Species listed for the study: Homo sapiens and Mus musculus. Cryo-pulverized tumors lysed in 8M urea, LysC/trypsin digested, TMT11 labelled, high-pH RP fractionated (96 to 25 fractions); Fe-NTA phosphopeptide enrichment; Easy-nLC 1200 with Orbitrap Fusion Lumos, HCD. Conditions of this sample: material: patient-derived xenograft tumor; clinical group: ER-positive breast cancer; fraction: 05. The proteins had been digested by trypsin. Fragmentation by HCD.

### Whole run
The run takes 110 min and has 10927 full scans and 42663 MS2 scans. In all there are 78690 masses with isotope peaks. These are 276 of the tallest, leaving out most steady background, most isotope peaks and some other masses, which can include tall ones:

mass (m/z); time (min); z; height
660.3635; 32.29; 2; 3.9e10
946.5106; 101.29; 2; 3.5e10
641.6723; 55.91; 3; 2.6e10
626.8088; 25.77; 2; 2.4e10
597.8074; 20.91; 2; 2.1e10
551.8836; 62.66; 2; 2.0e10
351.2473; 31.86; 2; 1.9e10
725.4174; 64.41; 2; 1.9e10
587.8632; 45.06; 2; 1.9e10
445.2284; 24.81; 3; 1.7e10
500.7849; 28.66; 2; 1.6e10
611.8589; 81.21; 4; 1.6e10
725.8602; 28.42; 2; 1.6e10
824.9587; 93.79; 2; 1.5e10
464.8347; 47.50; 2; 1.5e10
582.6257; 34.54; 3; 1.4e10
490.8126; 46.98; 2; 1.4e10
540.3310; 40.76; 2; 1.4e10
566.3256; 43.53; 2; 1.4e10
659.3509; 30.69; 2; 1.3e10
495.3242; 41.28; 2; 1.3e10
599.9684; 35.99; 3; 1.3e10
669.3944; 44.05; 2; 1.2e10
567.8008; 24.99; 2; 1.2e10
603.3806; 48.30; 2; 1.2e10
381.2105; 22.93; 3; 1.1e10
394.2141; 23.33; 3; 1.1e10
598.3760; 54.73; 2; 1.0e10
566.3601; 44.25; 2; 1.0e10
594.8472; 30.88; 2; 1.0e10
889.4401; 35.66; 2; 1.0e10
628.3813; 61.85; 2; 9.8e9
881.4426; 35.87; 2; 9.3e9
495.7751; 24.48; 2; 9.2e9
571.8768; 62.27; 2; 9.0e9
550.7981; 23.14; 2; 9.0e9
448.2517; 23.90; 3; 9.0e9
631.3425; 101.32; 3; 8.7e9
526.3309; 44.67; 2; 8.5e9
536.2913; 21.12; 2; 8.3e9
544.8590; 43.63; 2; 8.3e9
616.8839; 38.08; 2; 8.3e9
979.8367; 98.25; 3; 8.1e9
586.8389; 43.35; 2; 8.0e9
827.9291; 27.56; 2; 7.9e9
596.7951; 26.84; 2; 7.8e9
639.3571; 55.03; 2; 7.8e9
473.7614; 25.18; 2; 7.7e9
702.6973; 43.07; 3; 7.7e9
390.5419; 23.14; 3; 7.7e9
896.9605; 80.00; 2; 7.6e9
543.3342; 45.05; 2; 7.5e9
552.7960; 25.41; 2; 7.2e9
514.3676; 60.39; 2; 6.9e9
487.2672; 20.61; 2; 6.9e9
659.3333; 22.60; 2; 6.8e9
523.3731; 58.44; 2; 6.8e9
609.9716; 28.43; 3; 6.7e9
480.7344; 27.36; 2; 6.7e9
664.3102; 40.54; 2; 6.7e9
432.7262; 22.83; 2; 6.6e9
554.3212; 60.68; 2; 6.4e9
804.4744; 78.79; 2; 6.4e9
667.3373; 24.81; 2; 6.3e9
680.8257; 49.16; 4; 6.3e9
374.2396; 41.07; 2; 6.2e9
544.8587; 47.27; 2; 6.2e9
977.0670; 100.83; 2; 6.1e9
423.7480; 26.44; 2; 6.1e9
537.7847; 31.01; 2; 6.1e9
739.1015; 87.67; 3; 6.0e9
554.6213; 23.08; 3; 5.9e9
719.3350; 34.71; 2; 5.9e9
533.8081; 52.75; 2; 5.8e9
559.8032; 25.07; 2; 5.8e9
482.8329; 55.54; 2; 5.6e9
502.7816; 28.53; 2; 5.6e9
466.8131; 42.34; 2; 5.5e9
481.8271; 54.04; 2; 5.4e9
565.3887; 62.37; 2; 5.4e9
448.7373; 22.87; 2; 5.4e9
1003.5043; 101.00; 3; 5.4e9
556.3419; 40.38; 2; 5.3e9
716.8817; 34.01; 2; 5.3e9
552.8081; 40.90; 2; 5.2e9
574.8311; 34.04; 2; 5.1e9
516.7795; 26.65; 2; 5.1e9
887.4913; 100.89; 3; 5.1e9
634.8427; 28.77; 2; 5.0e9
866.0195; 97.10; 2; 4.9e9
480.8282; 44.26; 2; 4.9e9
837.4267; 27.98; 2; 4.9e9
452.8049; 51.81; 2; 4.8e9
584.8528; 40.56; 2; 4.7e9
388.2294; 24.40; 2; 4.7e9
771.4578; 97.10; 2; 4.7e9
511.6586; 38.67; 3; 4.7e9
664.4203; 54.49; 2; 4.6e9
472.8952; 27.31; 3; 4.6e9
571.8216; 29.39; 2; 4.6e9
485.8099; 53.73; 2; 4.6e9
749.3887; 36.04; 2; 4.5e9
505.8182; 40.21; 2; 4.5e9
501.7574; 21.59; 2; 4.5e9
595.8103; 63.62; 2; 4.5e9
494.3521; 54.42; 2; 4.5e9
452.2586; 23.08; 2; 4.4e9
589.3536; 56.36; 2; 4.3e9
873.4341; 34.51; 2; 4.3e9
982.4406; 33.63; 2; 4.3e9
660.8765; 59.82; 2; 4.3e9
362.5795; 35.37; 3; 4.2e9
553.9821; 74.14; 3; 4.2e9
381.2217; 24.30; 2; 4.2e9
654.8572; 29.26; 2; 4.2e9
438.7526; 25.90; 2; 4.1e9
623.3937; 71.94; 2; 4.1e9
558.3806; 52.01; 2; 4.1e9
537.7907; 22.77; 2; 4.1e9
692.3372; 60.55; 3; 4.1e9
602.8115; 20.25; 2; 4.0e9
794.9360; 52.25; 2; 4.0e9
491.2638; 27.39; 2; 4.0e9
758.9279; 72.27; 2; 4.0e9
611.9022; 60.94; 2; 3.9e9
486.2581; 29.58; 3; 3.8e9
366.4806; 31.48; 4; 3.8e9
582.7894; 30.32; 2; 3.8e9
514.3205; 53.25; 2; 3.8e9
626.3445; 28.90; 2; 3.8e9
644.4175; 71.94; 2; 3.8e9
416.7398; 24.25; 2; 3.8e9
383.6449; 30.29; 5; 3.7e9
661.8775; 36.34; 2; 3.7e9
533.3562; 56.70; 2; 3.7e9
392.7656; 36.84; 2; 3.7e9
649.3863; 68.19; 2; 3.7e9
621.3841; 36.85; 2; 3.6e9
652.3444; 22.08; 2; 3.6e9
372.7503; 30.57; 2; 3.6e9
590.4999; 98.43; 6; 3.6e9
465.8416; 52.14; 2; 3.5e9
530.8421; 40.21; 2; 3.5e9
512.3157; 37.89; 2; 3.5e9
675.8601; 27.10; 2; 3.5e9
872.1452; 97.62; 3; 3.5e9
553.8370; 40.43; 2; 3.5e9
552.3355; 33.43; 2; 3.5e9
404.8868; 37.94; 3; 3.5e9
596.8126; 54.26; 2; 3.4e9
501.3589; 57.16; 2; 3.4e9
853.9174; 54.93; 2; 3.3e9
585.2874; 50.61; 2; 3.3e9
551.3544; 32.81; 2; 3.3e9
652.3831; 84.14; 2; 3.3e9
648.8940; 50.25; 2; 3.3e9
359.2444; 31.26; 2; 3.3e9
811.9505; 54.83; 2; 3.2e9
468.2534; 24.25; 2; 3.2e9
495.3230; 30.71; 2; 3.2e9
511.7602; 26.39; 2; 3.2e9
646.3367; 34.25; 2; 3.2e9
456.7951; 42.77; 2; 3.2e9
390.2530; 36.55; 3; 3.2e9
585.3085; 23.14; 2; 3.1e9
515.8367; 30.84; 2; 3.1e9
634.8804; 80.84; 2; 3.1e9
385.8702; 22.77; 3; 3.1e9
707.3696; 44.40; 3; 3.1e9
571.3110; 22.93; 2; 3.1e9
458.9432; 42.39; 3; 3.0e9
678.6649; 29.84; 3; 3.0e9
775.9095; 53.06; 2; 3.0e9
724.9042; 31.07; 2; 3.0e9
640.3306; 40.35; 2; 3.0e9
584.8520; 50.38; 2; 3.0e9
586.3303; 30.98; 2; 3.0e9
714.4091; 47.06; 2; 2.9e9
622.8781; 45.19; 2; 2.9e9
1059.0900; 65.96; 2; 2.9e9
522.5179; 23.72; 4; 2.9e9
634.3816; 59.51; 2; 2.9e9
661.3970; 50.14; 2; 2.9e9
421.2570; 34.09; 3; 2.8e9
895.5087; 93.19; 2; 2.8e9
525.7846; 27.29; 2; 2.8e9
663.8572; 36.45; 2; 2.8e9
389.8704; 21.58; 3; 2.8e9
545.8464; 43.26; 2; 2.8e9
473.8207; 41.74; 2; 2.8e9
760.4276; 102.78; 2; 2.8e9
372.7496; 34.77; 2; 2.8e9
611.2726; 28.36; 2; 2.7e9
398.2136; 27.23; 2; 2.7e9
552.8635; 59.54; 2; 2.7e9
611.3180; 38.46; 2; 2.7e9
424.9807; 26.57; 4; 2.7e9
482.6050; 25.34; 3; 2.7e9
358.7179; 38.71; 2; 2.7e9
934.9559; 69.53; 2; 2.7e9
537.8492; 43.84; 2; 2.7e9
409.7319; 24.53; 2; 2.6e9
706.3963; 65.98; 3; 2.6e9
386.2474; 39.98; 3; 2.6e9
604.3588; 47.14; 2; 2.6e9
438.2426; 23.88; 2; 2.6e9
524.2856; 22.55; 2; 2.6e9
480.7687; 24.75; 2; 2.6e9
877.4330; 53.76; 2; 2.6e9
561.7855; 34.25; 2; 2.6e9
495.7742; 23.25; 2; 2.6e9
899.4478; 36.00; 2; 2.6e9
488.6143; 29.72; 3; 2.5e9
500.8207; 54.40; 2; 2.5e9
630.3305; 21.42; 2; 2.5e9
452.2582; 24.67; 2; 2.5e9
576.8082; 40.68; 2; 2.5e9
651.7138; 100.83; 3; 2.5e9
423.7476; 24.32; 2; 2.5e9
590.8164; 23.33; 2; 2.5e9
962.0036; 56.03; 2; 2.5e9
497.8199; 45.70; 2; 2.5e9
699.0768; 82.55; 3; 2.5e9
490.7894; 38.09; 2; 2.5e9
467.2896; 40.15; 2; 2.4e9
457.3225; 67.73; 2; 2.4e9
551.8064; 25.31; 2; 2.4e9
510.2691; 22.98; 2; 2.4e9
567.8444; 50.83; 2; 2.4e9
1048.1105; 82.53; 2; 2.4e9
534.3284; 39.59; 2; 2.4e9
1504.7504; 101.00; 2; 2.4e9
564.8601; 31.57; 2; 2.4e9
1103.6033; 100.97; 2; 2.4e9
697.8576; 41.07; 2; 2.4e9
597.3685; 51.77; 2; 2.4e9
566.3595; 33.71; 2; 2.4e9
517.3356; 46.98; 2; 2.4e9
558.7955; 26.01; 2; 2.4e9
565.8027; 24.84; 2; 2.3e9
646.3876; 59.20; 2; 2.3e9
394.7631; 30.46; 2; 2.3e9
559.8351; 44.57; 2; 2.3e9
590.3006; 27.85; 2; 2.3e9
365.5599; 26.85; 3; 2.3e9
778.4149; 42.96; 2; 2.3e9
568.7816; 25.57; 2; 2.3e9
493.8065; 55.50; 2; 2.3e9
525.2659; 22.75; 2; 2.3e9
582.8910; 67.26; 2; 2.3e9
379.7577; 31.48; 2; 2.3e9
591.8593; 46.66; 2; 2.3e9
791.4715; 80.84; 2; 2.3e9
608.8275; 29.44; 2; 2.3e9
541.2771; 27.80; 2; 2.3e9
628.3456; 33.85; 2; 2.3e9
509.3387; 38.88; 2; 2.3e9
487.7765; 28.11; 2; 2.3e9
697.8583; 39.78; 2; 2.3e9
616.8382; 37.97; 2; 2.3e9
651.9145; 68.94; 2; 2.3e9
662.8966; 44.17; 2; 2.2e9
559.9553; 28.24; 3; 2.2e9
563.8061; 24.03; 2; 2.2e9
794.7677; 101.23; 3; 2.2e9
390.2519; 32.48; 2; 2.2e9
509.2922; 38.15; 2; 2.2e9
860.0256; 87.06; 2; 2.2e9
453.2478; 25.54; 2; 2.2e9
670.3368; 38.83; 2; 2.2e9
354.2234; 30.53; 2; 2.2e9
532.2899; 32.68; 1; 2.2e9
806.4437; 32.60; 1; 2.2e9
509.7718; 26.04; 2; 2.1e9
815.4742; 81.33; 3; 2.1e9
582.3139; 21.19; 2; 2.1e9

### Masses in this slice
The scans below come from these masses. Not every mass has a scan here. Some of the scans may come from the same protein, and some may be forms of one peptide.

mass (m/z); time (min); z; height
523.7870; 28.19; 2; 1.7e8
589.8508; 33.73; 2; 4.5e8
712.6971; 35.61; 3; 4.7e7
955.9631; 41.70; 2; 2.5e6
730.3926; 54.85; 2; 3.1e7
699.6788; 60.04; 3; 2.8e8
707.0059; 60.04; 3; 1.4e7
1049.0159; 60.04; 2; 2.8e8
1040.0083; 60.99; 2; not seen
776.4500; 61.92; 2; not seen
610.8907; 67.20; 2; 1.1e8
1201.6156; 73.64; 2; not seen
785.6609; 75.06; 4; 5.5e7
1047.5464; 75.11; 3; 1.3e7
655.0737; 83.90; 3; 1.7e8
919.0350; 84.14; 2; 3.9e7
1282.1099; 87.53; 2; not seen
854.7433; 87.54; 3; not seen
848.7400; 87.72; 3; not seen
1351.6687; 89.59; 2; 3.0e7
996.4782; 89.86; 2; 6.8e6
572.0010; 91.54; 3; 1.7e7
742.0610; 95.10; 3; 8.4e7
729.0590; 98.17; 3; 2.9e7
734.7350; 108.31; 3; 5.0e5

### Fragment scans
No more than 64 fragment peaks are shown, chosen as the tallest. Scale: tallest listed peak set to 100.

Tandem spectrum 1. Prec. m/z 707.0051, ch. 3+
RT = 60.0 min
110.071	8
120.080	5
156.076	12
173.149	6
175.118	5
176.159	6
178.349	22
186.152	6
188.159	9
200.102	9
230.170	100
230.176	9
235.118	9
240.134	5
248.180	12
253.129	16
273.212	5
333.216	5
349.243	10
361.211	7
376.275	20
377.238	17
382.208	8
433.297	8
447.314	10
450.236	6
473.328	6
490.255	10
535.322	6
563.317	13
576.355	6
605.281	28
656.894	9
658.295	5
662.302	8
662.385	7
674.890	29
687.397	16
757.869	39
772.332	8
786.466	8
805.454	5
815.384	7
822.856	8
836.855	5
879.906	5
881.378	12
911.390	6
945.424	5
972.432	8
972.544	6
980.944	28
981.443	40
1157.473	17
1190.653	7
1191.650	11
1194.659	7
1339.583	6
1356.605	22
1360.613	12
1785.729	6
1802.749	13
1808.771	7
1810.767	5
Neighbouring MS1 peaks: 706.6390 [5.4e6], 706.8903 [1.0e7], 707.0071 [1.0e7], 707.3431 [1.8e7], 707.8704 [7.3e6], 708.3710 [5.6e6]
Labelled peaks: 230.17 (whole tag) | 757.87 (y12(2+)) | 605.28 (b3) | 376.28 (y1) | 447.31 (y2) | 490.26 (b2) | 662.30 (b4) | 361.21 (b1) | 815.38 (y13(2+)) | 576.36 (y3) | 333.22 (a1) | 879.91 (y14(2+))
Suggested sequence: (tmt)-MEDGVGC(cam)LETAEEAK(tmt) plus a sodium ion in place of a proton (+21.982 Da), site not determined (90%)
Protein: Myosin-9 (Myh9, Q8VDD5, Mus musculus)

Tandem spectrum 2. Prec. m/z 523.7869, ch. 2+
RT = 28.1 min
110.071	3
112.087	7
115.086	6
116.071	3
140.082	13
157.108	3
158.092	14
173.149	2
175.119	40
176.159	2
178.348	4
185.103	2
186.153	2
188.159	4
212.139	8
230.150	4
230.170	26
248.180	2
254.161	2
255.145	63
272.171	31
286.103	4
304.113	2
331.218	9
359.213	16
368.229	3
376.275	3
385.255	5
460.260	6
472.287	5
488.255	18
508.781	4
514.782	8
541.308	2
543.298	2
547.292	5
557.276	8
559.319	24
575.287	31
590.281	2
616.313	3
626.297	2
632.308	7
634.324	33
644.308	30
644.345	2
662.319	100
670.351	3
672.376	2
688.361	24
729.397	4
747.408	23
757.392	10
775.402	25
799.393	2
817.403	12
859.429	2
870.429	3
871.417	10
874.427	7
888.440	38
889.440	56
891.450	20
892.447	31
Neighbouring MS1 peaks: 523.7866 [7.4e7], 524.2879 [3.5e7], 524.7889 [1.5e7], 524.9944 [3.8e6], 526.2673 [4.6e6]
Labelled peaks: 662.32 (b4) | 255.15 (y2-17) | 175.12 (y1) | 634.32 (a4) | 272.17 (y2) | 575.29 (b3) | 644.31 (b4-18) | 230.17 (whole tag) | 775.40 (b5) | 559.32 (y5) | 688.36 (y6) | 747.41 (a5) | 488.26 (b2) | 359.21 (b1) | 158.09 (y1-17) | 757.39 (b5-18) | 331.22 (a1) | 557.28 (b3-18) | 514.78 (prec-18(2+)) | 112.09 (Imm-R-17) | 460.26 (a2) | 547.29 (a3) | 385.26 (y3) | 472.29 (y4) | 286.10 (int ESS-18) | 670.35 (y6-18) | 368.23 (y3-17) | 157.11 (y1-18) | 541.31 (y5-18) | 254.16 (y2-18) | 304.11 (int ESS)
Suggested sequence: (tmt)-EESSIPR (99%)
Protein: Holocytochrome c-type synthase (HCCS, P53701)

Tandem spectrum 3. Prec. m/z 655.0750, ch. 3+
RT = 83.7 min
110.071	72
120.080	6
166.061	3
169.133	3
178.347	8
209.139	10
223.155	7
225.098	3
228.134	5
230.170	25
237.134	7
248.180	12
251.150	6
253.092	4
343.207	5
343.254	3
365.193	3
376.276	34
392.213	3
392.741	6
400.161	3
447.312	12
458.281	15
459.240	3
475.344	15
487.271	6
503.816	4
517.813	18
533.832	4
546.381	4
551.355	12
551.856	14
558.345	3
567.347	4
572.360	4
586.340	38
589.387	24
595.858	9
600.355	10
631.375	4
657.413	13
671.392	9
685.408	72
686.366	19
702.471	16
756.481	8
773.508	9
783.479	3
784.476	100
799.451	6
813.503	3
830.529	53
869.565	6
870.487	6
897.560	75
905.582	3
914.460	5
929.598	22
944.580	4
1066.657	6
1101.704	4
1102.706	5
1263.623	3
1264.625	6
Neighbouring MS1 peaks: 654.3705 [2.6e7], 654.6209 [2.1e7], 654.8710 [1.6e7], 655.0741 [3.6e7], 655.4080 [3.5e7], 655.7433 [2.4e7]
Labelled peaks: 784.48 (b5) | 897.56 (b6) | 110.07 (Imm-H) | 685.41 (b4) | 830.53 (y6) | 586.34 (b3) | 376.28 (y1) | 230.17 (whole tag) | 589.39 (y3) | 929.60 (y7) | 517.81 (b7(2+)) | 702.47 (y4) | 475.34 (y2) | 458.28 (b2) | 657.41 (a4) | 209.14 (int HV-28) | 595.86 (b9(2+)) | 773.51 (y5) | 756.48 (y5-17) | 223.16 (int IH-28) | 237.13 (int HV) | 1066.66 (y8) | 869.57 (a6) | 251.15 (int IH) | 228.13 (int QV) | 631.38 (b10(2+)) | 567.35 (b8(2+)) | 572.36 (y3-17) | 533.83 (y8(2+)) | 343.25 (b1) | 813.50 (y6-17) | 365.19 (int HVGA) | 558.35 (a3)
Suggested sequence: (tmt)-LDQVVIHVGALNVK(tmt) (99%)
Protein: N-acetylneuraminate lyase (Npl, Q9DCJ9, Mus musculus)

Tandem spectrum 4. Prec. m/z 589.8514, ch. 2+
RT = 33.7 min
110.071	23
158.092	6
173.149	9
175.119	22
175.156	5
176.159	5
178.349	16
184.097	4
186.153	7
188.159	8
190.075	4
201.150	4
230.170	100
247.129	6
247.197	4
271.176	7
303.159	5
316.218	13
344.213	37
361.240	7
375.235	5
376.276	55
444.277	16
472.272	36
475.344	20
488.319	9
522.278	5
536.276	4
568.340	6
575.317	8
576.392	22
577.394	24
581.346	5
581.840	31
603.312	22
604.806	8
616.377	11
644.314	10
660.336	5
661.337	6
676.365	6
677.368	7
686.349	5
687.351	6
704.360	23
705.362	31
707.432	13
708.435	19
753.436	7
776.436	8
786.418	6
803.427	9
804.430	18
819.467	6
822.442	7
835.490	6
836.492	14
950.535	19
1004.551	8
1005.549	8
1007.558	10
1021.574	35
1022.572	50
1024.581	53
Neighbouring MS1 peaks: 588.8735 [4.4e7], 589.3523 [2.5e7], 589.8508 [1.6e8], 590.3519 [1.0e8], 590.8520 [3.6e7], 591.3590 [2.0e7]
Labelled peaks: 230.17 (whole tag) | 376.28 (y1) | 344.21 (b1) | 472.27 (b3) | 704.36 (b5) | 603.31 (b4) | 576.39 (y3) | 475.34 (y2) | 444.28 (a3) | 707.43 (y4) | 316.22 (a1) | 803.43 (b6) | 575.32 (a4) | 676.37 (a5) | 835.49 (y6) | 686.35 (b5-18)
Suggested sequence: (tmt)-NAGMTVK(tmt) (95%)
Protein: Dedicator of cytokinesis protein 9 (DOCK9, Q9BZ29)

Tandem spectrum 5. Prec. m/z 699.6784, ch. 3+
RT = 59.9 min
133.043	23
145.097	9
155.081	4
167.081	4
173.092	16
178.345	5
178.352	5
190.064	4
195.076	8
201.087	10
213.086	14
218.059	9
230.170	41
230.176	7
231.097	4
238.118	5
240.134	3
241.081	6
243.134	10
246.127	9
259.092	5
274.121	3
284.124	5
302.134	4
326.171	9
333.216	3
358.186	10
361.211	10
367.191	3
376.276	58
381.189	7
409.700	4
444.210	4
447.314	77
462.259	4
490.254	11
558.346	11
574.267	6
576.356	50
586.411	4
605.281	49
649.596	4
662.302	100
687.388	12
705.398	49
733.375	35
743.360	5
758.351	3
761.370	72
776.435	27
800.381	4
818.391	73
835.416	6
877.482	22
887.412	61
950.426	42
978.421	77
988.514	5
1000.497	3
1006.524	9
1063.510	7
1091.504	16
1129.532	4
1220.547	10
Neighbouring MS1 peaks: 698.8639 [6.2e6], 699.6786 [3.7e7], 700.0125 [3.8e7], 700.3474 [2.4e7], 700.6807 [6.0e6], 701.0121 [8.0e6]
Compared with scan 1, the neutral mass is about 21.98 Da lighter. The peaks in common include scan 1's b1, b2, b3, b4, y1, y2 and y3.
Labelled peaks: 662.30 (b4) | 978.42 (b7) | 447.31 (y2) | 818.39 (b6) | 761.37 (b5) | 376.28 (y1) | 576.36 (y3) | 705.40 (y4) | 605.28 (b3) | 950.43 (a7) | 230.17 (whole tag) | 733.38 (a5) | 776.44 (y5) | 133.04 (Imm-C(cam)) | 877.48 (y6) | 1091.50 (b8) | 173.09 (int TA) | 213.09 (int ET-18) | 687.39 (y4-18) | 490.25 (b2) | 558.35 (y3-18) | 201.09 (int AE) | 1220.55 (b9) | 361.21 (b1) | 243.13 (int LE) | 218.06 (int GC(cam)) | 145.10 (int TA-28) | 246.13 (int C(cam)L-28) | 1006.52 (y7) | 1063.51 (a8) | 241.08 (int EE-18) | 743.36 (b5-18) | 259.09 (int EE) | 988.51 (y7-18) | 284.12 (int ETA-18) | 155.08 (int TA-18) | 231.10 (int ET) | 302.13 (int ETA) | 190.06 (int GC(cam)-28) | 462.26 (a2) | 800.38 (b6-18) | 274.12 (int C(cam)L) | 333.22 (a1)
Suggested sequence: (tmt)-MEDGVGC(cam)LETAEEAK(tmt) (99%)
Protein: Myosin-9 (Myh9, Q8VDD5, Mus musculus)

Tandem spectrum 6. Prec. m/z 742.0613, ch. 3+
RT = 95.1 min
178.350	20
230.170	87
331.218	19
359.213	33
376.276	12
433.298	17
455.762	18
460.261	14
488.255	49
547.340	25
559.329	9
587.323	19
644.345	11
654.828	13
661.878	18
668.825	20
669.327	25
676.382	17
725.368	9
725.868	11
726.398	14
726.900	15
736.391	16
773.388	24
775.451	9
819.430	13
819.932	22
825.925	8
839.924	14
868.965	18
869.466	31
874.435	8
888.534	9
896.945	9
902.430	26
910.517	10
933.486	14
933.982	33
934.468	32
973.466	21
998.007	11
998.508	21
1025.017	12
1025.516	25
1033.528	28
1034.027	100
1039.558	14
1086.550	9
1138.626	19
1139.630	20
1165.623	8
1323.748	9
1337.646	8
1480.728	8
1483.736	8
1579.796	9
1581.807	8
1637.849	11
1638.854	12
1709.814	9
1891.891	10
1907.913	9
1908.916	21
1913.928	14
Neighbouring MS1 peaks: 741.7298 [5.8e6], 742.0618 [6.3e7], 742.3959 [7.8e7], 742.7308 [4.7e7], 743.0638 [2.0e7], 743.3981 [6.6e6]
Labelled peaks: 230.17 (whole tag) | 488.26 (b2) | 359.21 (b1) | 869.47 (y14(2+) isotope) | 902.43 (b6) | 547.34 (y3) | 773.39 (b5) | 819.93 (y13(2+) isotope) | 973.47 (b7) | 1139.63 (y8 isotope) | 587.32 (b3) | 1138.63 (y8) | 331.22 (a1) | 868.97 (y14(2+)) | 661.88 (y10(2+)) | 676.38 (y4) | 433.30 (y2) | 736.39 (prec-17(3+)) | 726.90 (y11(2+) isotope) | 1039.56 (y7) | 460.26 (a2) | 726.40 (y11(2+)) | 933.49 (y15(2+)) | 819.43 (y13(2+)) | 1638.85 (y13 isotope) | 376.28 (y1) | 644.35 (b4) | 1637.85 (y13) | 775.45 (y5) | 888.53 (y6) | 559.33 (a3) | 1086.55 (b8) | 874.44 (a6)
Suggested sequence: (tmt)-EEVGEEAIVELVENGK(tmt) with a sodium ion in place of a proton (+21.982 Da) (unlocalised) (90%)
Protein: Myosin-9 (Myh9, Q8VDD5, Mus musculus)

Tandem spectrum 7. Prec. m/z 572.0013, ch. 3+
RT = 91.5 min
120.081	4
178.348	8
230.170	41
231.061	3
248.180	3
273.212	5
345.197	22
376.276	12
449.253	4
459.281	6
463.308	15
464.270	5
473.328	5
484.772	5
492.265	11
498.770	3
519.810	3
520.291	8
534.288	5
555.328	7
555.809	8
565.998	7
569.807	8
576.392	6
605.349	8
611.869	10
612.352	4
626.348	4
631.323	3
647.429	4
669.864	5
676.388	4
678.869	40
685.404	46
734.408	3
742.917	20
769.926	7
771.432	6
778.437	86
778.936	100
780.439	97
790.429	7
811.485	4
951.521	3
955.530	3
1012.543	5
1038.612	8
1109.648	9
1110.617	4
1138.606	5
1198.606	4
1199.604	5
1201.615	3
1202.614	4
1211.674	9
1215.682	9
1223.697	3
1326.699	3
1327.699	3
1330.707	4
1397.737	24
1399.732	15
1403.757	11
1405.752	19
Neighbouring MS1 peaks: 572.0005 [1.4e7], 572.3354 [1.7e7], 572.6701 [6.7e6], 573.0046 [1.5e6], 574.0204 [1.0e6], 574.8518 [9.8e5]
Labelled peaks: none
Suggested sequence: unassigned

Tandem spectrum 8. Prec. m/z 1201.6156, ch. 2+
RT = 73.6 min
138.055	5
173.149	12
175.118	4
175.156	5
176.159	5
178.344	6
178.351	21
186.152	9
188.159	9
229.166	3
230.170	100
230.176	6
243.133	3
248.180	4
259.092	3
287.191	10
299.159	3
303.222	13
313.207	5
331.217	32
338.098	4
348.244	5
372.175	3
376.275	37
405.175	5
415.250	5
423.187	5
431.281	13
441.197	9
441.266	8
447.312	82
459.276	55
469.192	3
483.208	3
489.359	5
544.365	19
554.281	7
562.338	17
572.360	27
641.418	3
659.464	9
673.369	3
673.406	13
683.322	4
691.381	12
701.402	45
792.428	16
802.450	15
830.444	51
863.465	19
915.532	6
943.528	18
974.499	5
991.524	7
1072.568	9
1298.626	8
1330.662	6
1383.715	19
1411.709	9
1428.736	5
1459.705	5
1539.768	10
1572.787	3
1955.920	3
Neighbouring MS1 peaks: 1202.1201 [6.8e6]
Labelled peaks: 230.17 (whole tag) | 447.31 (y2) | 459.28 (b2) | 830.44 (b5) | 701.40 (b4) | 376.28 (y1) | 331.22 (b1) | 572.36 (b3) | 544.37 (a3) | 863.47 (y6) | 1383.72 (a10) | 943.53 (b6) | 562.34 (y3) | 792.43 (y5) | 802.45 (a5) | 303.22 (a1) | 431.28 (a2) | 673.41 (a4) | 691.38 (y4) | 1539.77 (b11) | 1072.57 (b7) | 1411.71 (b10) | 441.27 (b2-18) | 1298.63 (b9) | 991.52 (y7) | 1330.66 (y10) | 915.53 (a6) | 974.50 (y7-17) | 1459.71 (y11) | 469.19 (int ELED(-h2o)) | 1955.92 (b15) | 372.18 (int LEE) | 1572.79 (y12) | 243.13 (int LE) | 673.37 (y4-18) | 259.09 (int EE)
Suggested sequence: (tmt)-TQLEELED(-h2o)ELQATEDAK(tmt) (85%); else (tmt)-TQLEELEDE(-h2o)LQATEDAK(tmt) (5%)
These differ only in where the modification sits.
Protein: Myosin-9 (Myh9, Q8VDD5, Mus musculus) (or a close relative)

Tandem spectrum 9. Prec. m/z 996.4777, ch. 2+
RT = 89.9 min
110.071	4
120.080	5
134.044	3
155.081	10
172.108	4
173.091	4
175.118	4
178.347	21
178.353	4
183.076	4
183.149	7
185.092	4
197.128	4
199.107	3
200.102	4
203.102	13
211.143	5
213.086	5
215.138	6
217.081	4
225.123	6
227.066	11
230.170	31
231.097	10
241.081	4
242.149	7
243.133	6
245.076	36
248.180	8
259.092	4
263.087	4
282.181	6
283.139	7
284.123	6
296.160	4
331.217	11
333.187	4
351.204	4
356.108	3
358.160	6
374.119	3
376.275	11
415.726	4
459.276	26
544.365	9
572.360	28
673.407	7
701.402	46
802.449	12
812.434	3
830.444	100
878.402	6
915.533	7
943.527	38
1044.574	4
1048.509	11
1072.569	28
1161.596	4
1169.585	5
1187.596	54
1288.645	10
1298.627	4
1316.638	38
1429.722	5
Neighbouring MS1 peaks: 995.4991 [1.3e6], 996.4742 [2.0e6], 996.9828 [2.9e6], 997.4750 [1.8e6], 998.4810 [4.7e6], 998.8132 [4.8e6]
Against scan 8, this peptide measures about 410.28 Da lighter. The peaks in common include scan 8's b1, b2, b3, b4, b5, b6 and b7.
Labelled peaks: 830.44 (b5) | 1187.60 (b8) | 701.40 (b4) | 1316.64 (b9) | 943.53 (b6) | 245.08 (y2-18) | 230.17 (whole tag) | 572.36 (b3) | 1072.57 (b7) | 459.28 (b2) | 203.10 (int TE-28) | 802.45 (a5) | 331.22 (b1) | 231.10 (int TE) | 1288.65 (a9) | 155.08 (int AT-18) | 544.37 (a3) | 673.41 (a4) | 915.53 (a6) | 242.15 (int QL) | 358.16 (int LED) | 243.13 (int LE) | 215.14 (int LE-28) | 225.12 (int LE-18) | 1429.72 (b10) | 213.09 (int TE-18) | 1169.59 (b8-18) | 1044.57 (a7) | 259.09 (int EE) | 200.10 (int QA) | 1298.63 (b9-18) | 241.08 (int EE-18) | 263.09 (y2) | 172.11 (int QA-28) | 173.09 (int AT) | 812.43 (b5-18) | 374.12 (int EDE) | 134.04 (y1) | 356.11 (int EDE-18)
Suggested sequence: (tmt)-TQLEELEDELQATED (99%)
Protein: Myosin-9 (Myh9, Q8VDD5, Mus musculus) (or a close relative)

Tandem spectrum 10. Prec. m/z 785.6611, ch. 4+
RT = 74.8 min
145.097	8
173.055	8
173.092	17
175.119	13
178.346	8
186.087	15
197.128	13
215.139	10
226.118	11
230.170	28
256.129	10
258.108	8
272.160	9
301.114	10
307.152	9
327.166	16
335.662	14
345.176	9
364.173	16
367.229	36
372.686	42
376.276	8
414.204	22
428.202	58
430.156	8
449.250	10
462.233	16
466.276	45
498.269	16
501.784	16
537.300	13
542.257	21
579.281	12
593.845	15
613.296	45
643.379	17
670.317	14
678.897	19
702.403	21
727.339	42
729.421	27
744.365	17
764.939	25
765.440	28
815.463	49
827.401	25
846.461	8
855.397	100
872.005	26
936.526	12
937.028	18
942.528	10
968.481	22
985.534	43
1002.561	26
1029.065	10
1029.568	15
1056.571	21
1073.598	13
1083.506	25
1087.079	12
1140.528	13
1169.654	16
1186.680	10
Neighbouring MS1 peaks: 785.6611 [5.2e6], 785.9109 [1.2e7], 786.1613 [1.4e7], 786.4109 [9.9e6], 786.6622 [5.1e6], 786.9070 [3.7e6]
Labelled peaks: 855.40 (b6) | 428.20 (b6(2+)) | 815.46 (y15(2+)) | 613.30 (b3) | 466.28 (y4) | 985.53 (y8-17) | 727.34 (b5) | 367.23 (b1) | 230.17 (whole tag) | 765.44 (y14(2+) isotope) | 729.42 (y13(2+)) | 872.01 (y16(2+)) | 1002.56 (y8) | 1083.51 (b8) | 764.94 (y14(2+)) | 827.40 (a6) | 968.48 (b7) | 1056.57 (y9-17) | 702.40 (y6-17) | 542.26 (b8(2+)) | 678.90 (y12(2+)) | 937.03 (y17(2+) isotope) | 643.38 (y11(2+)) | 173.09 (int TA) | 501.78 (y8(2+)) | 498.27 (b2) | 1169.65 (y10-17) | 364.17 (b5(2+)) | 593.85 (y10(2+)) | 1029.57 (y19(2+) isotope) | 186.09 (int GQ) | 670.32 (b4) | 335.66 (b4(2+)) | 1073.60 (y9) | 537.30 (y9(2+)) | 175.12 (y1) | 197.13 (int IT-18) | 1140.53 (b9) | 936.53 (y17(2+)) | 1029.07 (y19(2+)) | 215.14 (int IT) | 301.11 (int DGQ) | 1186.68 (y10) | 449.25 (y4-17) | 345.18 (int TATA) | 307.15 (b3(2+)) | 272.16 (int TAV) | 430.16 (int DGQE) | 173.06 (int DG) | 145.10 (int TA-28) | 258.11 (int QE)
Suggested sequence: (tmt)-HMDGGQIDGQEITATAVLAPWPRPPPR (99%)
Protein: RNA-binding protein with serine-rich domain 1 (RNPS1, Q15287)

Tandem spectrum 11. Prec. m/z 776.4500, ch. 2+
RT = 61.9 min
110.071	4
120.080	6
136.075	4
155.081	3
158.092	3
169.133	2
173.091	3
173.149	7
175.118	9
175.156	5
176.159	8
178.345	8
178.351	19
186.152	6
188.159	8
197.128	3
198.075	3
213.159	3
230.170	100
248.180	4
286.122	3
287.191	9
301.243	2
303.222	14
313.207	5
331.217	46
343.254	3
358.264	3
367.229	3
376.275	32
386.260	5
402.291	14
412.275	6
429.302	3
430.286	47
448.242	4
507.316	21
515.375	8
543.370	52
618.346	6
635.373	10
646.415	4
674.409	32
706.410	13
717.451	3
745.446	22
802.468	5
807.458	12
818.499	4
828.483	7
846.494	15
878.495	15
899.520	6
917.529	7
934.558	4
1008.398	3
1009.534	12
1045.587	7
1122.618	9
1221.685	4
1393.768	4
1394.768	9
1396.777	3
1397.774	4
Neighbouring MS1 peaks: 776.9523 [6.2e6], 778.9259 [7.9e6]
Labelled peaks: 230.17 (whole tag) | 543.37 (b3) | 430.29 (b2) | 331.22 (b1) | 674.41 (b4) | 376.28 (y1) | 745.45 (b5) | 507.32 (y2) | 846.49 (b6) | 878.50 (y6) | 303.22 (a1) | 402.29 (a2) | 706.41 (y4) | 1009.53 (y7) | 807.46 (y5) | 635.37 (y3) | 1122.62 (y8) | 515.38 (a3) | 1045.59 (b8) | 828.48 (b6-18) | 917.53 (b7) | 899.52 (b7-18) | 412.28 (b2-18) | 618.35 (y3-17) | 1221.69 (y9) | 818.50 (a6) | 646.42 (a4) | 173.09 (int AT) | 358.26 (y1-18) | 717.45 (a5) | 213.16 (int VL) | 155.08 (int AT-18)
Suggested sequence: (tmt)-TVLMATAQMK(tmt) (99%)
Protein: Dedicator of cytokinesis protein 9 (DOCK9, Q9BZ29) (or a close relative)

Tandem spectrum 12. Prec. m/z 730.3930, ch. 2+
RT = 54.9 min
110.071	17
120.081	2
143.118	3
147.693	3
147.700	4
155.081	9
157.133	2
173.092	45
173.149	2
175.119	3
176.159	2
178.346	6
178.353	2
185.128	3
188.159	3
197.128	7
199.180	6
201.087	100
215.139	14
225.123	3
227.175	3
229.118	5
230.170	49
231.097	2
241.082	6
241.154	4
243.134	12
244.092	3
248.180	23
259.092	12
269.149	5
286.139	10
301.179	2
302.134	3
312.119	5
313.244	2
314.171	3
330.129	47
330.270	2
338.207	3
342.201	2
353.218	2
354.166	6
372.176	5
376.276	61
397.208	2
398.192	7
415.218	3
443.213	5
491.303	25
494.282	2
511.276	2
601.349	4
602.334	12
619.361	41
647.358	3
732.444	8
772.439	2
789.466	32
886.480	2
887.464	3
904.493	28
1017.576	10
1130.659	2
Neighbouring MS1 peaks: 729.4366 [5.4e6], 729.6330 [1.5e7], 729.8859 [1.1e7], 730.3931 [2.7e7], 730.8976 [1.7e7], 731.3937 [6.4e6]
Labelled peaks: 201.09 (b2) | 376.28 (y1) | 230.17 (whole tag) | 330.13 (b3) | 173.09 (a2) | 619.36 (y3) | 789.47 (y5) | 904.49 (y6) | 491.30 (y2) | 215.14 (int EL-28) | 259.09 (int EE) | 602.33 (y3-17) | 243.13 (int EL) | 286.14 (int LDG) | 1017.58 (y7) | 732.44 (y4) | 354.17 (int EEL-18) | 199.18 (int LL-28) | 241.08 (int EE-18) | 372.18 (int EEL) | 312.12 (b3-18) | 229.12 (int LD) | 443.21 (b4) | 601.35 (y3-18) | 227.18 (int LL) | 225.12 (int EL-18) | 415.22 (a4) | 302.13 (a3) | 887.46 (y6-17) | 244.09 (int QD) | 231.10 (int EE-28) | 886.48 (y6-18) | 342.20 (int LLD) | 772.44 (y5-17) | 1130.66 (y8)
Suggested sequence: AEELLDGIQDK(tmt) (99%)
Protein: N-acetylneuraminate lyase (Npl, Q9DCJ9, Mus musculus)

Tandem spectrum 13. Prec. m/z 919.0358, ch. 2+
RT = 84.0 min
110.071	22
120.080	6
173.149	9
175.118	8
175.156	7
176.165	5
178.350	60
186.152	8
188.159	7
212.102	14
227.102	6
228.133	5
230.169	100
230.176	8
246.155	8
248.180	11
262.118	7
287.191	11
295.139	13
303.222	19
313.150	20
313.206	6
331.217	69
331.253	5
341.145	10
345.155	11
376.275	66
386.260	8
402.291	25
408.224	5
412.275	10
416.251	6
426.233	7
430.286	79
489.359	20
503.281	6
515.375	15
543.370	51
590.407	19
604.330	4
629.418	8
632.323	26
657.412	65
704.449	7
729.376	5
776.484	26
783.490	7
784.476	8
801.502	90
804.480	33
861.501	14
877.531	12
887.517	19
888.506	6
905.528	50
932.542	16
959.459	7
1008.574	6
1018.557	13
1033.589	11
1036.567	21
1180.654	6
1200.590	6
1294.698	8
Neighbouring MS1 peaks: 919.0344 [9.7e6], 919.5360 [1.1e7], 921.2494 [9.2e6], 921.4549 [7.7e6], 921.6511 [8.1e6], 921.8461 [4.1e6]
Labelled peaks: 230.17 (whole tag) | 801.50 (y5) | 430.29 (b2) | 331.22 (b1) | 376.28 (y1) | 657.41 (b4) | 543.37 (b3) | 905.53 (b6) | 804.48 (b5) | 776.48 (a5) | 402.29 (a2) | 1036.57 (b7) | 489.36 (y2) | 313.15 (int PNT) | 887.52 (b6-18) | 590.41 (y3) | 303.22 (a1) | 932.54 (y6) | 515.38 (a3) | 212.10 (int PN) | 1018.56 (b7-18) | 295.14 (int PNT-18) | 877.53 (a6) | 1033.59 (y7) | 412.28 (b2-18) | 629.42 (a4) | 784.48 (y5-17) | 1294.70 (y9) | 704.45 (y4) | 426.23 (int PNTI) | 262.12 (int NF) | 783.49 (y5-18) | 120.08 (Imm-F) | 888.51 (b6-17) | 1008.57 (a7) | 1180.65 (y8) | 228.13 (int IN)
Suggested sequence: (tmt)-TVINFTMPNTIK(tmt) (99%)
Protein: Probable ATP-dependent RNA helicase DDX27 (DDX27, Q96GQ7)

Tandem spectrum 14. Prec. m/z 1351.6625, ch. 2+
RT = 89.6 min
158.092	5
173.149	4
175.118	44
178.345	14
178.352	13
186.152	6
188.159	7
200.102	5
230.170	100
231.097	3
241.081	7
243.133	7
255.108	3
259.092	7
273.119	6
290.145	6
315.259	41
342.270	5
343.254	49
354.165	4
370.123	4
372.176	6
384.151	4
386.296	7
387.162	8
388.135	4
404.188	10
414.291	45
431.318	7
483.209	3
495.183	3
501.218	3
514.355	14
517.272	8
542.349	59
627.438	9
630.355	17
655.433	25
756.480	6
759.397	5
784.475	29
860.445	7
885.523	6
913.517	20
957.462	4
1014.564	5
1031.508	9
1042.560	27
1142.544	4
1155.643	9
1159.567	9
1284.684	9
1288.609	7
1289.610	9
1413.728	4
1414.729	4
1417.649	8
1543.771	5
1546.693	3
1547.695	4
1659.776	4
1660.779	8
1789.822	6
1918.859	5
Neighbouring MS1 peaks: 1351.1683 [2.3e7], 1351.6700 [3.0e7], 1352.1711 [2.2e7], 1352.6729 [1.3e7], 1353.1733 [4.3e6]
Labelled peaks: 230.17 (whole tag) | 542.35 (b3) | 343.25 (b1) | 414.29 (b2) | 175.12 (y1) | 315.26 (a1) | 784.48 (b5) | 1042.56 (b7) | 655.43 (b4) | 913.52 (b6) | 630.36 (y5) | 514.36 (a3) | 404.19 (y3) | 627.44 (a4) | 1155.64 (b8) | 1284.68 (b9) | 1159.57 (y10) | 1031.51 (y9) | 1289.61 (y11 isotope) | 517.27 (y4) | 387.16 (y3-17) | 1417.65 (y12) | 1660.78 (y14 isotope) | 386.30 (a2) | 259.09 (int EE) | 1288.61 (y11) | 860.45 (y7) | 243.13 (int LE) | 241.08 (int EE-18) | 273.12 (y2-17) | 372.18 (int LEE) | 756.48 (a5) | 885.52 (a6) | 290.15 (y2) | 200.10 (int AQ) | 158.09 (y1-17) | 1014.56 (a7) | 759.40 (y6) | 1414.73 (b10 isotope) | 1413.73 (b10) | 957.46 (y8-17) | 1659.78 (y14) | 1142.54 (y10-17) | 1547.70 (y13 isotope) | 388.14 (int EEE) | 370.12 (int EEE-18) | 354.17 (int LEE-18) | 1546.69 (y13) | 231.10 (int TE) | 501.22 (int LEEE)
Suggested sequence: (tmt)-IAQLEEELEEEQGNTELINDR with an M+1 precursor (85%)
Protein: Myosin-9 (Myh9, Q8VDD5, Mus musculus)

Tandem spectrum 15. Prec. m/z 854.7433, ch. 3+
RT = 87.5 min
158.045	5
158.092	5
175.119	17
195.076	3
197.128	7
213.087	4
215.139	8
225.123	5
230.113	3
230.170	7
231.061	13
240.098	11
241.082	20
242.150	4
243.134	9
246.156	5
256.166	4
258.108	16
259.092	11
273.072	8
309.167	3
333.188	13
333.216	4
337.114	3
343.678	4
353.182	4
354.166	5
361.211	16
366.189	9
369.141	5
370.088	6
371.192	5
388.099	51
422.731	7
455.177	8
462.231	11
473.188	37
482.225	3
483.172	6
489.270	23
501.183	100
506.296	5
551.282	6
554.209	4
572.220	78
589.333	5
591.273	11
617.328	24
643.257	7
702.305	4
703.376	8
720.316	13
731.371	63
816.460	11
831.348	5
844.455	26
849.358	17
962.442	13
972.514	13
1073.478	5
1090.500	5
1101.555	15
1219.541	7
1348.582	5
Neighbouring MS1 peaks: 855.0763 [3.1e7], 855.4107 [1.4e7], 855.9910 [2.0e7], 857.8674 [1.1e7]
Labelled peaks: 731.37 (b4) | 844.46 (b5) | 617.33 (b3) | 489.27 (b2) | 849.36 (y7) | 175.12 (y1) | 361.21 (b1) | 1101.56 (b7) | 333.19 (y3) | 972.51 (b6) | 962.44 (y8) | 720.32 (y6) | 591.27 (y5) | 462.23 (y4) | 816.46 (a5) | 703.38 (a4) | 230.17 (whole tag) | 1219.54 (y10) | 371.19 (int IQE) | 1090.50 (y9) | 158.09 (y1-17) | 1073.48 (y9-17) | 589.33 (a3) | 1348.58 (y11) | 831.35 (y7-18) | 246.16 (y2) | 702.31 (y6-18) | 353.18 (int IQE-18) | 333.22 (a1)
Suggested sequence: (tmt)-MQQNIQELEEQLEEEESAR (99%)
Protein: Myosin-9 (Myh9, Q8VDD5, Mus musculus)

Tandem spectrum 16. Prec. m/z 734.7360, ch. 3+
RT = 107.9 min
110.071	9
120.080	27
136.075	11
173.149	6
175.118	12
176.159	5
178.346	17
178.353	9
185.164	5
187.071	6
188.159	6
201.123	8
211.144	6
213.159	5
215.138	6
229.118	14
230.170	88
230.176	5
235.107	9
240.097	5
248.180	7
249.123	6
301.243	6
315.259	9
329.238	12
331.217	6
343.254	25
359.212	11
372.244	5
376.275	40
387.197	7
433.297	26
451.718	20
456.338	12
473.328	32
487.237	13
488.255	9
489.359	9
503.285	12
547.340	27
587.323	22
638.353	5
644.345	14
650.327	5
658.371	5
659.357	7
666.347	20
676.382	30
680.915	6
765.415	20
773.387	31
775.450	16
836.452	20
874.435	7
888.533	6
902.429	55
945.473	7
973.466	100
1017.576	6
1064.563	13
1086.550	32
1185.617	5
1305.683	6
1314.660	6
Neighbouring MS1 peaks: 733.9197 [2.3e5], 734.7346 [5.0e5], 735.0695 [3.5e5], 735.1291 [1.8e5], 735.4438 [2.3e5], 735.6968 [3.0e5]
Relative to scan 6, the neutral mass is about 21.98 Da lighter. Shared peaks include scan 6's b7, b8, y1, y2, y3, y4, y5 and y6. Shifted by that mass: that scan's y7 to 1017.58.
Labelled peaks: 973.47 (b7) | 230.17 (whole tag) | 902.43 (b6) | 376.28 (y1) | 1086.55 (b8) | 773.39 (b5) | 676.38 (y4) | 547.34 (y3) | 433.30 (y2) | 587.32 (b3) | 775.45 (y5) | 644.35 (b4) | 229.12 (int EV) | 359.21 (b1) | 488.26 (b2) | 201.12 (int EV-28) | 874.44 (a6) | 945.47 (a7) | 659.36 (y4-17) | 1017.58 (y7) | 331.22 (a1) | 888.53 (y6) | 1314.66 (b10) | 187.07 (int GE) | 185.16 (int IV-28) | 1185.62 (b9) | 658.37 (y4-18) | 213.16 (int IV)
Suggested sequence: (tmt)-EEVGEEAIVELVENGK(tmt) (99%)
Protein: Myosin-9 (Myh9, Q8VDD5, Mus musculus)

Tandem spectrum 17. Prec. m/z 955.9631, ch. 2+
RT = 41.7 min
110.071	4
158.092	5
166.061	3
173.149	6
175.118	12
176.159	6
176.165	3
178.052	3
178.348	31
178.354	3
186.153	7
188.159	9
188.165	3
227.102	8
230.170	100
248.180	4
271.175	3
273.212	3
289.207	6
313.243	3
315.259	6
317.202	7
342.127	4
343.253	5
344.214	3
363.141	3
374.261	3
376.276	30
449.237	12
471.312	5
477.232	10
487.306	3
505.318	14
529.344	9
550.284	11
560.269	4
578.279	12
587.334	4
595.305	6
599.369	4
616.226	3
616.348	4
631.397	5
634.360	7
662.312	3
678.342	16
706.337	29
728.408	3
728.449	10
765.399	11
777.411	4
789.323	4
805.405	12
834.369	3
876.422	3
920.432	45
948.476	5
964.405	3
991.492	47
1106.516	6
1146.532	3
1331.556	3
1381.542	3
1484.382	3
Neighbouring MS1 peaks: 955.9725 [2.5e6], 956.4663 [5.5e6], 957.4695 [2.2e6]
Labelled peaks: 230.17 (whole tag) | 991.49 (y6) | 920.43 (b6) | 376.28 (y1) | 706.34 (b4) | 678.34 (a4) | 505.32 (y2) | 449.24 (a2) | 805.41 (b5) | 578.28 (b3) | 765.40 (y4) | 550.28 (a3) | 477.23 (b2) | 227.10 (int PE) | 634.36 (y3) | 317.20 (b1) | 1106.52 (y7) | 289.21 (a1) | 777.41 (a5) | 616.35 (y3-18) | 342.13 (int DPE) | 560.27 (b3-18) | 1146.53 (b8) | 487.31 (y2-18) | 616.23 (int PEMEE)
Suggested sequence: (tmt)-SC(cam)TQVDPEMEEK(tmt) (99%)
Protein: Fibronectin type-III domain-containing protein 3A (Fndc3a, Q8BX90, Mus musculus)

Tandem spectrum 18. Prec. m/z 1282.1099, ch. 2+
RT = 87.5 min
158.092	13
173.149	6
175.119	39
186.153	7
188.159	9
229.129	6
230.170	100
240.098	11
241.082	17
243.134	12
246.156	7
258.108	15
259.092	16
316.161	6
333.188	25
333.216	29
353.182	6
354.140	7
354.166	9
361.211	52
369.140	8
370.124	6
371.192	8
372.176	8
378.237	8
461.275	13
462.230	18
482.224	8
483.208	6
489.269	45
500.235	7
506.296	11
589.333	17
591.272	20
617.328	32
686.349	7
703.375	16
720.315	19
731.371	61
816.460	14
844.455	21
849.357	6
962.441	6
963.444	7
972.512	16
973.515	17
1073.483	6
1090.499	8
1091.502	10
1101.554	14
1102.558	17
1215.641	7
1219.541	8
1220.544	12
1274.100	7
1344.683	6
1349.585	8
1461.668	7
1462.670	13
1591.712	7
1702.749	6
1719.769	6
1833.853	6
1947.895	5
Labelled peaks: 230.17 (whole tag) | 731.37 (b4) | 361.21 (b1) | 489.27 (b2) | 175.12 (y1) | 617.33 (b3) | 333.22 (a1) | 333.19 (y3) | 844.46 (b5) | 591.27 (y5) | 720.32 (y6) | 462.23 (y4) | 973.52 (b6 isotope) | 1102.56 (b7 isotope) | 241.08 (int EE-18) | 589.33 (a3) | 259.09 (int EE) | 703.38 (a4) | 972.51 (b6) | 258.11 (int QE) | 1101.55 (b7) | 816.46 (a5) | 158.09 (y1-17) | 461.28 (a2) | 1462.67 (y12 isotope) | 243.13 (int EL) | 1220.54 (y10 isotope) | 240.10 (int QE-18) | 1091.50 (y9 isotope) | 354.17 (int ELE-18) | 1090.50 (y9) | 1219.54 (y10) | 372.18 (int ELE) | 371.19 (int IQE) | 963.44 (y8 isotope) | 500.24 (int QELE) | 1461.67 (y12) | 246.16 (y2) | 1073.48 (y9-17) | 962.44 (y8) | 849.36 (y7) | 316.16 (y3-17) | 229.13 (y2-17) | 353.18 (int IQE-18)
Suggested sequence: (tmt)-MQQNIQELEEQLEEEESAR with an M+1 precursor (65%)
Protein: Myosin-9 (Myh9, Q8VDD5, Mus musculus), if the peptide is right

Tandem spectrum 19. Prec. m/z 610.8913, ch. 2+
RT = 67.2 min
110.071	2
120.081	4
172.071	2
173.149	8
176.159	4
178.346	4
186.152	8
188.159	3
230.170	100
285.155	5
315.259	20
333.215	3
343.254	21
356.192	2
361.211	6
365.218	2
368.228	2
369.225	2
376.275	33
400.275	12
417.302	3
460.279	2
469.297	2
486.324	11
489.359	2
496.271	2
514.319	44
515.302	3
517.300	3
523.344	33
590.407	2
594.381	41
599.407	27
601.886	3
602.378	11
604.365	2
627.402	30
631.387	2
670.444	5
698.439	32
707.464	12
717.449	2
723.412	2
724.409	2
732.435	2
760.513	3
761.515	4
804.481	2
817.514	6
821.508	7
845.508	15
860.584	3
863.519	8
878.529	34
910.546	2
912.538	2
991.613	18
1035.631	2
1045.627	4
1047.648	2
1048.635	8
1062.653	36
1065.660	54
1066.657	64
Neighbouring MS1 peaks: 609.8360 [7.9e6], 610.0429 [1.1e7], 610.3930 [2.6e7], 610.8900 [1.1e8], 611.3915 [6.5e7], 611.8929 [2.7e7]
Labelled peaks: 230.17 (whole tag) | 514.32 (b3) | 594.38 (y3) | 878.53 (y6) | 376.28 (y1) | 523.34 (y2) | 698.44 (b5) | 627.40 (b4) | 599.41 (a4) | 343.25 (b1) | 315.26 (a1) | 845.51 (b6) | 707.46 (y4) | 400.28 (b2) | 486.32 (a3) | 602.38 (prec-17(2+)) | 821.51 (y5) | 817.51 (a6) | 285.16 (int GNI) | 670.44 (a5) | 120.08 (Imm-F) | 601.89 (prec-18(2+)) | 356.19 (int GNIA) | 804.48 (y5-17) | 172.07 (int GN)
Suggested sequence: (tmt)-LGNIAFK(tmt) (99%)
Protein: Myosin-9 (Myh9, Q8VDD5, Mus musculus)

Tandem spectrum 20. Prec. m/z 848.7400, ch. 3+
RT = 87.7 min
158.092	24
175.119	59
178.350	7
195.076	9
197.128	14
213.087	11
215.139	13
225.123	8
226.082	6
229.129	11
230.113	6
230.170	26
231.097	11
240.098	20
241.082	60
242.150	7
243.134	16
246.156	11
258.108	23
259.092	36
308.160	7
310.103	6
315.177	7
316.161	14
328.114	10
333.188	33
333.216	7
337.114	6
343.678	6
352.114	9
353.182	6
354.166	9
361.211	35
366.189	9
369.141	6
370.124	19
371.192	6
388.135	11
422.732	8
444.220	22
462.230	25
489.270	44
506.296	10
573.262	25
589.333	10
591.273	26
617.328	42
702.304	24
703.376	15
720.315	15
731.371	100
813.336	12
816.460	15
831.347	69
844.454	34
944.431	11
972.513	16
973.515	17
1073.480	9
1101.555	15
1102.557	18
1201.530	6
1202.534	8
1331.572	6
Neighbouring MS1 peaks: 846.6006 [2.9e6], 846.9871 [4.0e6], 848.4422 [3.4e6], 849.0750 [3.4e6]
Labelled peaks: none
Suggested sequence: unknown

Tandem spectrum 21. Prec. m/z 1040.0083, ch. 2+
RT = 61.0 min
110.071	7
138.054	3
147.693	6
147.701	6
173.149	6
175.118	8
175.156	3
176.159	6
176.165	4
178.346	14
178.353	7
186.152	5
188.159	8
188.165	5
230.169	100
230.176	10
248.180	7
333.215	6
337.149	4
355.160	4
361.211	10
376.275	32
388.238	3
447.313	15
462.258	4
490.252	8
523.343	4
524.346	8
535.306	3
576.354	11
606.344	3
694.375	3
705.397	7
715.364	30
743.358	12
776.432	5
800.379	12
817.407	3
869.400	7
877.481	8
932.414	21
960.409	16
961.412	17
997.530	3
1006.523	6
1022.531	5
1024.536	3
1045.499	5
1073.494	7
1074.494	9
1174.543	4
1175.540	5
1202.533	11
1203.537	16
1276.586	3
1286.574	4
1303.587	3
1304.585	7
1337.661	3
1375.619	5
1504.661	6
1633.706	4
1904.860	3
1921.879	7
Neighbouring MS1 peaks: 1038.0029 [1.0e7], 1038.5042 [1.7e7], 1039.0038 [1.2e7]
Compared with scan 5, the neutral mass is about 18.01 Da lighter. Shared peaks include scan 5's b2, y1, y2, y3, y4, y5, y6 and y7. Moved by the same mass: that scan's b5 to 743.36, b6 to 800.38, b7 to 960.41, b8 to 1073.49, b9 to 1202.53.
Labelled peaks: 230.17 (whole tag) | 376.28 (y1) | 715.36 (a5) | 932.41 (a7) | 961.41 (b7 isotope) | 960.41 (b7) | 1203.54 (b9 isotope) | 447.31 (y2) | 800.38 (b6) | 743.36 (b5) | 1202.53 (b9) | 576.35 (y3) | 361.21 (b1) | 1074.49 (b8 isotope) | 490.25 (b2) | 877.48 (y6) | 1073.49 (b8) | 705.40 (y4) | 1006.52 (y7) | 333.22 (a1) | 776.43 (y5) | 1175.54 (a9 isotope) | 1045.50 (a8) | 462.26 (a2) | 1174.54 (a9) | 1303.59 (b10)
Suggested sequence: (tmt)-MED(-h2o)GVGC(cam)LETAEEAK(tmt) (85%)
Protein: Myosin-9 (Myh9, Q8VDD5, Mus musculus)

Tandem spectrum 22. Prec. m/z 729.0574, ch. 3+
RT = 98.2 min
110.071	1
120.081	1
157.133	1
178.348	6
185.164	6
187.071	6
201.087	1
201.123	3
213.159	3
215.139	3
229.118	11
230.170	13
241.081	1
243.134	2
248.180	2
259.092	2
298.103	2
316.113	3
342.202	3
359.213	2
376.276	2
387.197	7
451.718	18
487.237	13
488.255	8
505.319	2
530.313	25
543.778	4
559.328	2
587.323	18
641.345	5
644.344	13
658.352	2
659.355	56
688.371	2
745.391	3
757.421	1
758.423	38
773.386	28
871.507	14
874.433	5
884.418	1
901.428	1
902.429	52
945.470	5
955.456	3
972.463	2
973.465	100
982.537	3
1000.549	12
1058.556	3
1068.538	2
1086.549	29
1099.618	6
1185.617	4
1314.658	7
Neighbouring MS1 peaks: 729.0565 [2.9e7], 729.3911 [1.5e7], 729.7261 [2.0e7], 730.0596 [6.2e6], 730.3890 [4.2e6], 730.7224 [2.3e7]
Compared with scan 16, this peptide measures about 17.04 Da lighter. The peaks in common include that scan's b4, b5, b6, b7, b8, b9, b10 and y1. Moved by the same mass: that scan's y3 to 530.31, y4 to 659.36, y5 to 758.42, y6 to 871.51, y7 to 1000.55.
Labelled peaks: 973.47 (b7) | 659.36 (y4) | 902.43 (b6) | 758.42 (y5) | 1086.55 (b8) | 773.39 (b5) | 530.31 (y3) | 587.32 (b3) | 871.51 (y6) | 230.17 (whole tag) | 644.34 (b4) | 1000.55 (y7) | 229.12 (int EV) | 488.26 (b2) | 1314.66 (b10) | 1099.62 (y8) | 185.16 (int IV-28) | 187.07 (int GE) | 641.35 (y4-18) | 945.47 (a7) | 874.43 (a6) | 1185.62 (b9) | 201.12 (int EV-28) | 213.16 (int IV) | 215.14 (int EL-28) | 316.11 (int GEE) | 342.20 (int IVE) | 982.54 (y7-18) | 745.39 (a5) | 1058.56 (a8) | 955.46 (b7-18) | 359.21 (b1) | 259.09 (int EE) | 298.10 (int GEE-18) | 559.33 (a3) | 243.13 (int EL) | 1068.54 (b8-18) | 376.28 (y1) | 201.09 (int EA) | 884.42 (b6-18) | 241.08 (int EE-18)
Suggested sequence: (tmt)-EEVGEEAIVELVEN(-nh3)GK(tmt) (75%)
Protein: Myosin-9 (Myh9, Q8VDD5, Mus musculus), if the peptide is right

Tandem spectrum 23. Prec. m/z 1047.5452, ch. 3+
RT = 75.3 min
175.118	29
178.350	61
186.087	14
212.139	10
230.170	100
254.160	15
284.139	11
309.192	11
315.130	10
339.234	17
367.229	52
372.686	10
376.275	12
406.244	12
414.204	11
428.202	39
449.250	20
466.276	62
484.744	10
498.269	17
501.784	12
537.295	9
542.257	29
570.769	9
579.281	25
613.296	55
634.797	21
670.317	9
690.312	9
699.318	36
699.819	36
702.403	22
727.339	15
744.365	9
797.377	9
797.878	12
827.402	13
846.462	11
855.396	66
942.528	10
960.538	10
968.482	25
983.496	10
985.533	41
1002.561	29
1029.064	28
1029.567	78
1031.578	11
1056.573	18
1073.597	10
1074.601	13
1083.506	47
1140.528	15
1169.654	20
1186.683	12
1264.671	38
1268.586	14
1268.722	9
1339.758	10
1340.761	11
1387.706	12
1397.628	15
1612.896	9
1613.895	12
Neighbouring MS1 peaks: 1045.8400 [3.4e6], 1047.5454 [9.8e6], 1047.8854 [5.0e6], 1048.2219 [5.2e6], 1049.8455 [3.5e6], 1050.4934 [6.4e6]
Labelled peaks: 230.17 (whole tag) | 1029.57 (y19(2+) isotope) | 855.40 (b6) | 466.28 (y4) | 613.30 (b3) | 367.23 (b1) | 1083.51 (b8) | 985.53 (y8-17) | 428.20 (b6(2+)) | 699.82 (b11(2+) isotope) | 699.32 (b11(2+)) | 1002.56 (y8) | 175.12 (y1) | 542.26 (b8(2+)) | 1029.06 (y19(2+)) | 968.48 (b7) | 702.40 (y6-17) | 634.80 (b10(2+)) | 449.25 (y4-17) | 1169.65 (y10-17) | 1056.57 (y9-17) | 498.27 (b2) | 339.23 (a1) | 254.16 (y2-18) | 727.34 (b5) | 1140.53 (b9) | 1397.63 (b11) | 186.09 (int GQ) | 1268.59 (b10) | 1074.60 (y9 isotope) | 827.40 (a6) | 501.78 (y8(2+)) | 797.88 (b13-17(2+)) | 1186.68 (y10) | 1613.90 (y15-17 isotope) | 1340.76 (y12-17 isotope) | 284.14 (int PW) | 1339.76 (y12-17) | 484.74 (b7(2+)) | 1073.60 (y9) | 315.13 (int GQE) | 570.77 (b9(2+)) | 670.32 (b4) | 537.30 (int PWPR) | 690.31 (b11-18(2+)) | 797.38 (b13-18(2+)) | 1612.90 (y15-17) | 1268.72 (y11-17)
Suggested sequence: (tmt)-HMDGGQIDGQEITATAVLAPWPRPPPR with an M+1 precursor (90%)
Protein: RNA-binding protein with serine-rich domain 1 (RNPS1, Q15287)

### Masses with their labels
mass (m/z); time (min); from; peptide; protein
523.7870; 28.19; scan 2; (tmt)-EESSIPR; HCCS
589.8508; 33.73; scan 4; (tmt)-NAGMTVK(tmt); DOCK9
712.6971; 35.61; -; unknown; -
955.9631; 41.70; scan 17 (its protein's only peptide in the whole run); (tmt)-SC(cam)TQVDPEMEEK(tmt); Fndc3a (rests on one peptide)
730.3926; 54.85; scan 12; AEELLDGIQDK(tmt); Npl
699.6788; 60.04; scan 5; (tmt)-MEDGVGC(cam)LETAEEAK(tmt); Myh9
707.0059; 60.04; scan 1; (tmt)-MEDGVGC(cam)LETAEEAK(tmt) plus a sodium ion in place of a proton (+21.982 Da), site not determined; Myh9
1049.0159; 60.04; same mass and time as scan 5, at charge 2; (tmt)-MEDGVGC(cam)LETAEEAK(tmt); Myh9
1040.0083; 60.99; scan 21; (tmt)-MED(-h2o)GVGC(cam)LETAEEAK(tmt); Myh9
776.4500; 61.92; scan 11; (tmt)-TVLMATAQMK(tmt); DOCK9 (or a close relative)
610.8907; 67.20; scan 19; (tmt)-LGNIAFK(tmt); Myh9
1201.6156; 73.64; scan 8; (tmt)-TQLEELED(-h2o)ELQATEDAK(tmt) (site uncertain); Myh9 (or a close relative)
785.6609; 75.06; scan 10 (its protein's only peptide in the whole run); (tmt)-HMDGGQIDGQEITATAVLAPWPRPPPR; RNPS1 (rests on one peptide)
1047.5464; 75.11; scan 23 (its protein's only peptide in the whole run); (tmt)-HMDGGQIDGQEITATAVLAPWPRPPPR with an M+1 precursor; RNPS1 (rests on one peptide)
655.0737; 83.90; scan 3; (tmt)-LDQVVIHVGALNVK(tmt); Npl
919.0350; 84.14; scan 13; (tmt)-TVINFTMPNTIK(tmt); DDX27
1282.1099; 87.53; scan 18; (tmt)-MQQNIQELEEQLEEEESAR with an M+1 precursor (uncertain); Myh9, if the peptide is right
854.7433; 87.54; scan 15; (tmt)-MQQNIQELEEQLEEEESAR; Myh9
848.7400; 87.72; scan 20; unknown; -
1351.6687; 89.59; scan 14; (tmt)-IAQLEEELEEEQGNTELINDR with an M+1 precursor; Myh9
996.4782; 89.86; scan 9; (tmt)-TQLEELEDELQATED; Myh9 (or a close relative)
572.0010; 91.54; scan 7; unknown; -
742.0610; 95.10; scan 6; (tmt)-EEVGEEAIVELVENGK(tmt) with a sodium ion in place of a proton (+21.982 Da) (unlocalised); Myh9
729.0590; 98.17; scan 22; (tmt)-EEVGEEAIVELVEN(-nh3)GK(tmt) (uncertain); Myh9, if the peptide is right
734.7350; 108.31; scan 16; (tmt)-EEVGEEAIVELVENGK(tmt); Myh9

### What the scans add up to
- Scans 1, 5, 6, 8, 9, 14, 15, 16, 19 and 21: 7 peptides of Myosin-9 (Myh9, Q8VDD5, Mus musculus). These scans cover residues 48-63, 349-355, 941-959, 1373-1387, 1539-1555 and 1731-1751 of its 1960 residues. 2 of the peptides could also come from a close relative. Scans 18 and 22 may belong here too.
- Scans 3 and 12: 2 peptides of N-acetylneuraminate lyase (Npl, Q9DCJ9, Mus musculus). These scans cover residues 78-91 and 155-165 of its 320 residues.
- Scans 4 and 11: 2 peptides of Dedicator of cytokinesis protein 9 (DOCK9, Q9BZ29). These scans cover residues 1191-1197 and 1578-1587 of its 2069 residues. 1 of the peptides could also come from a close relative.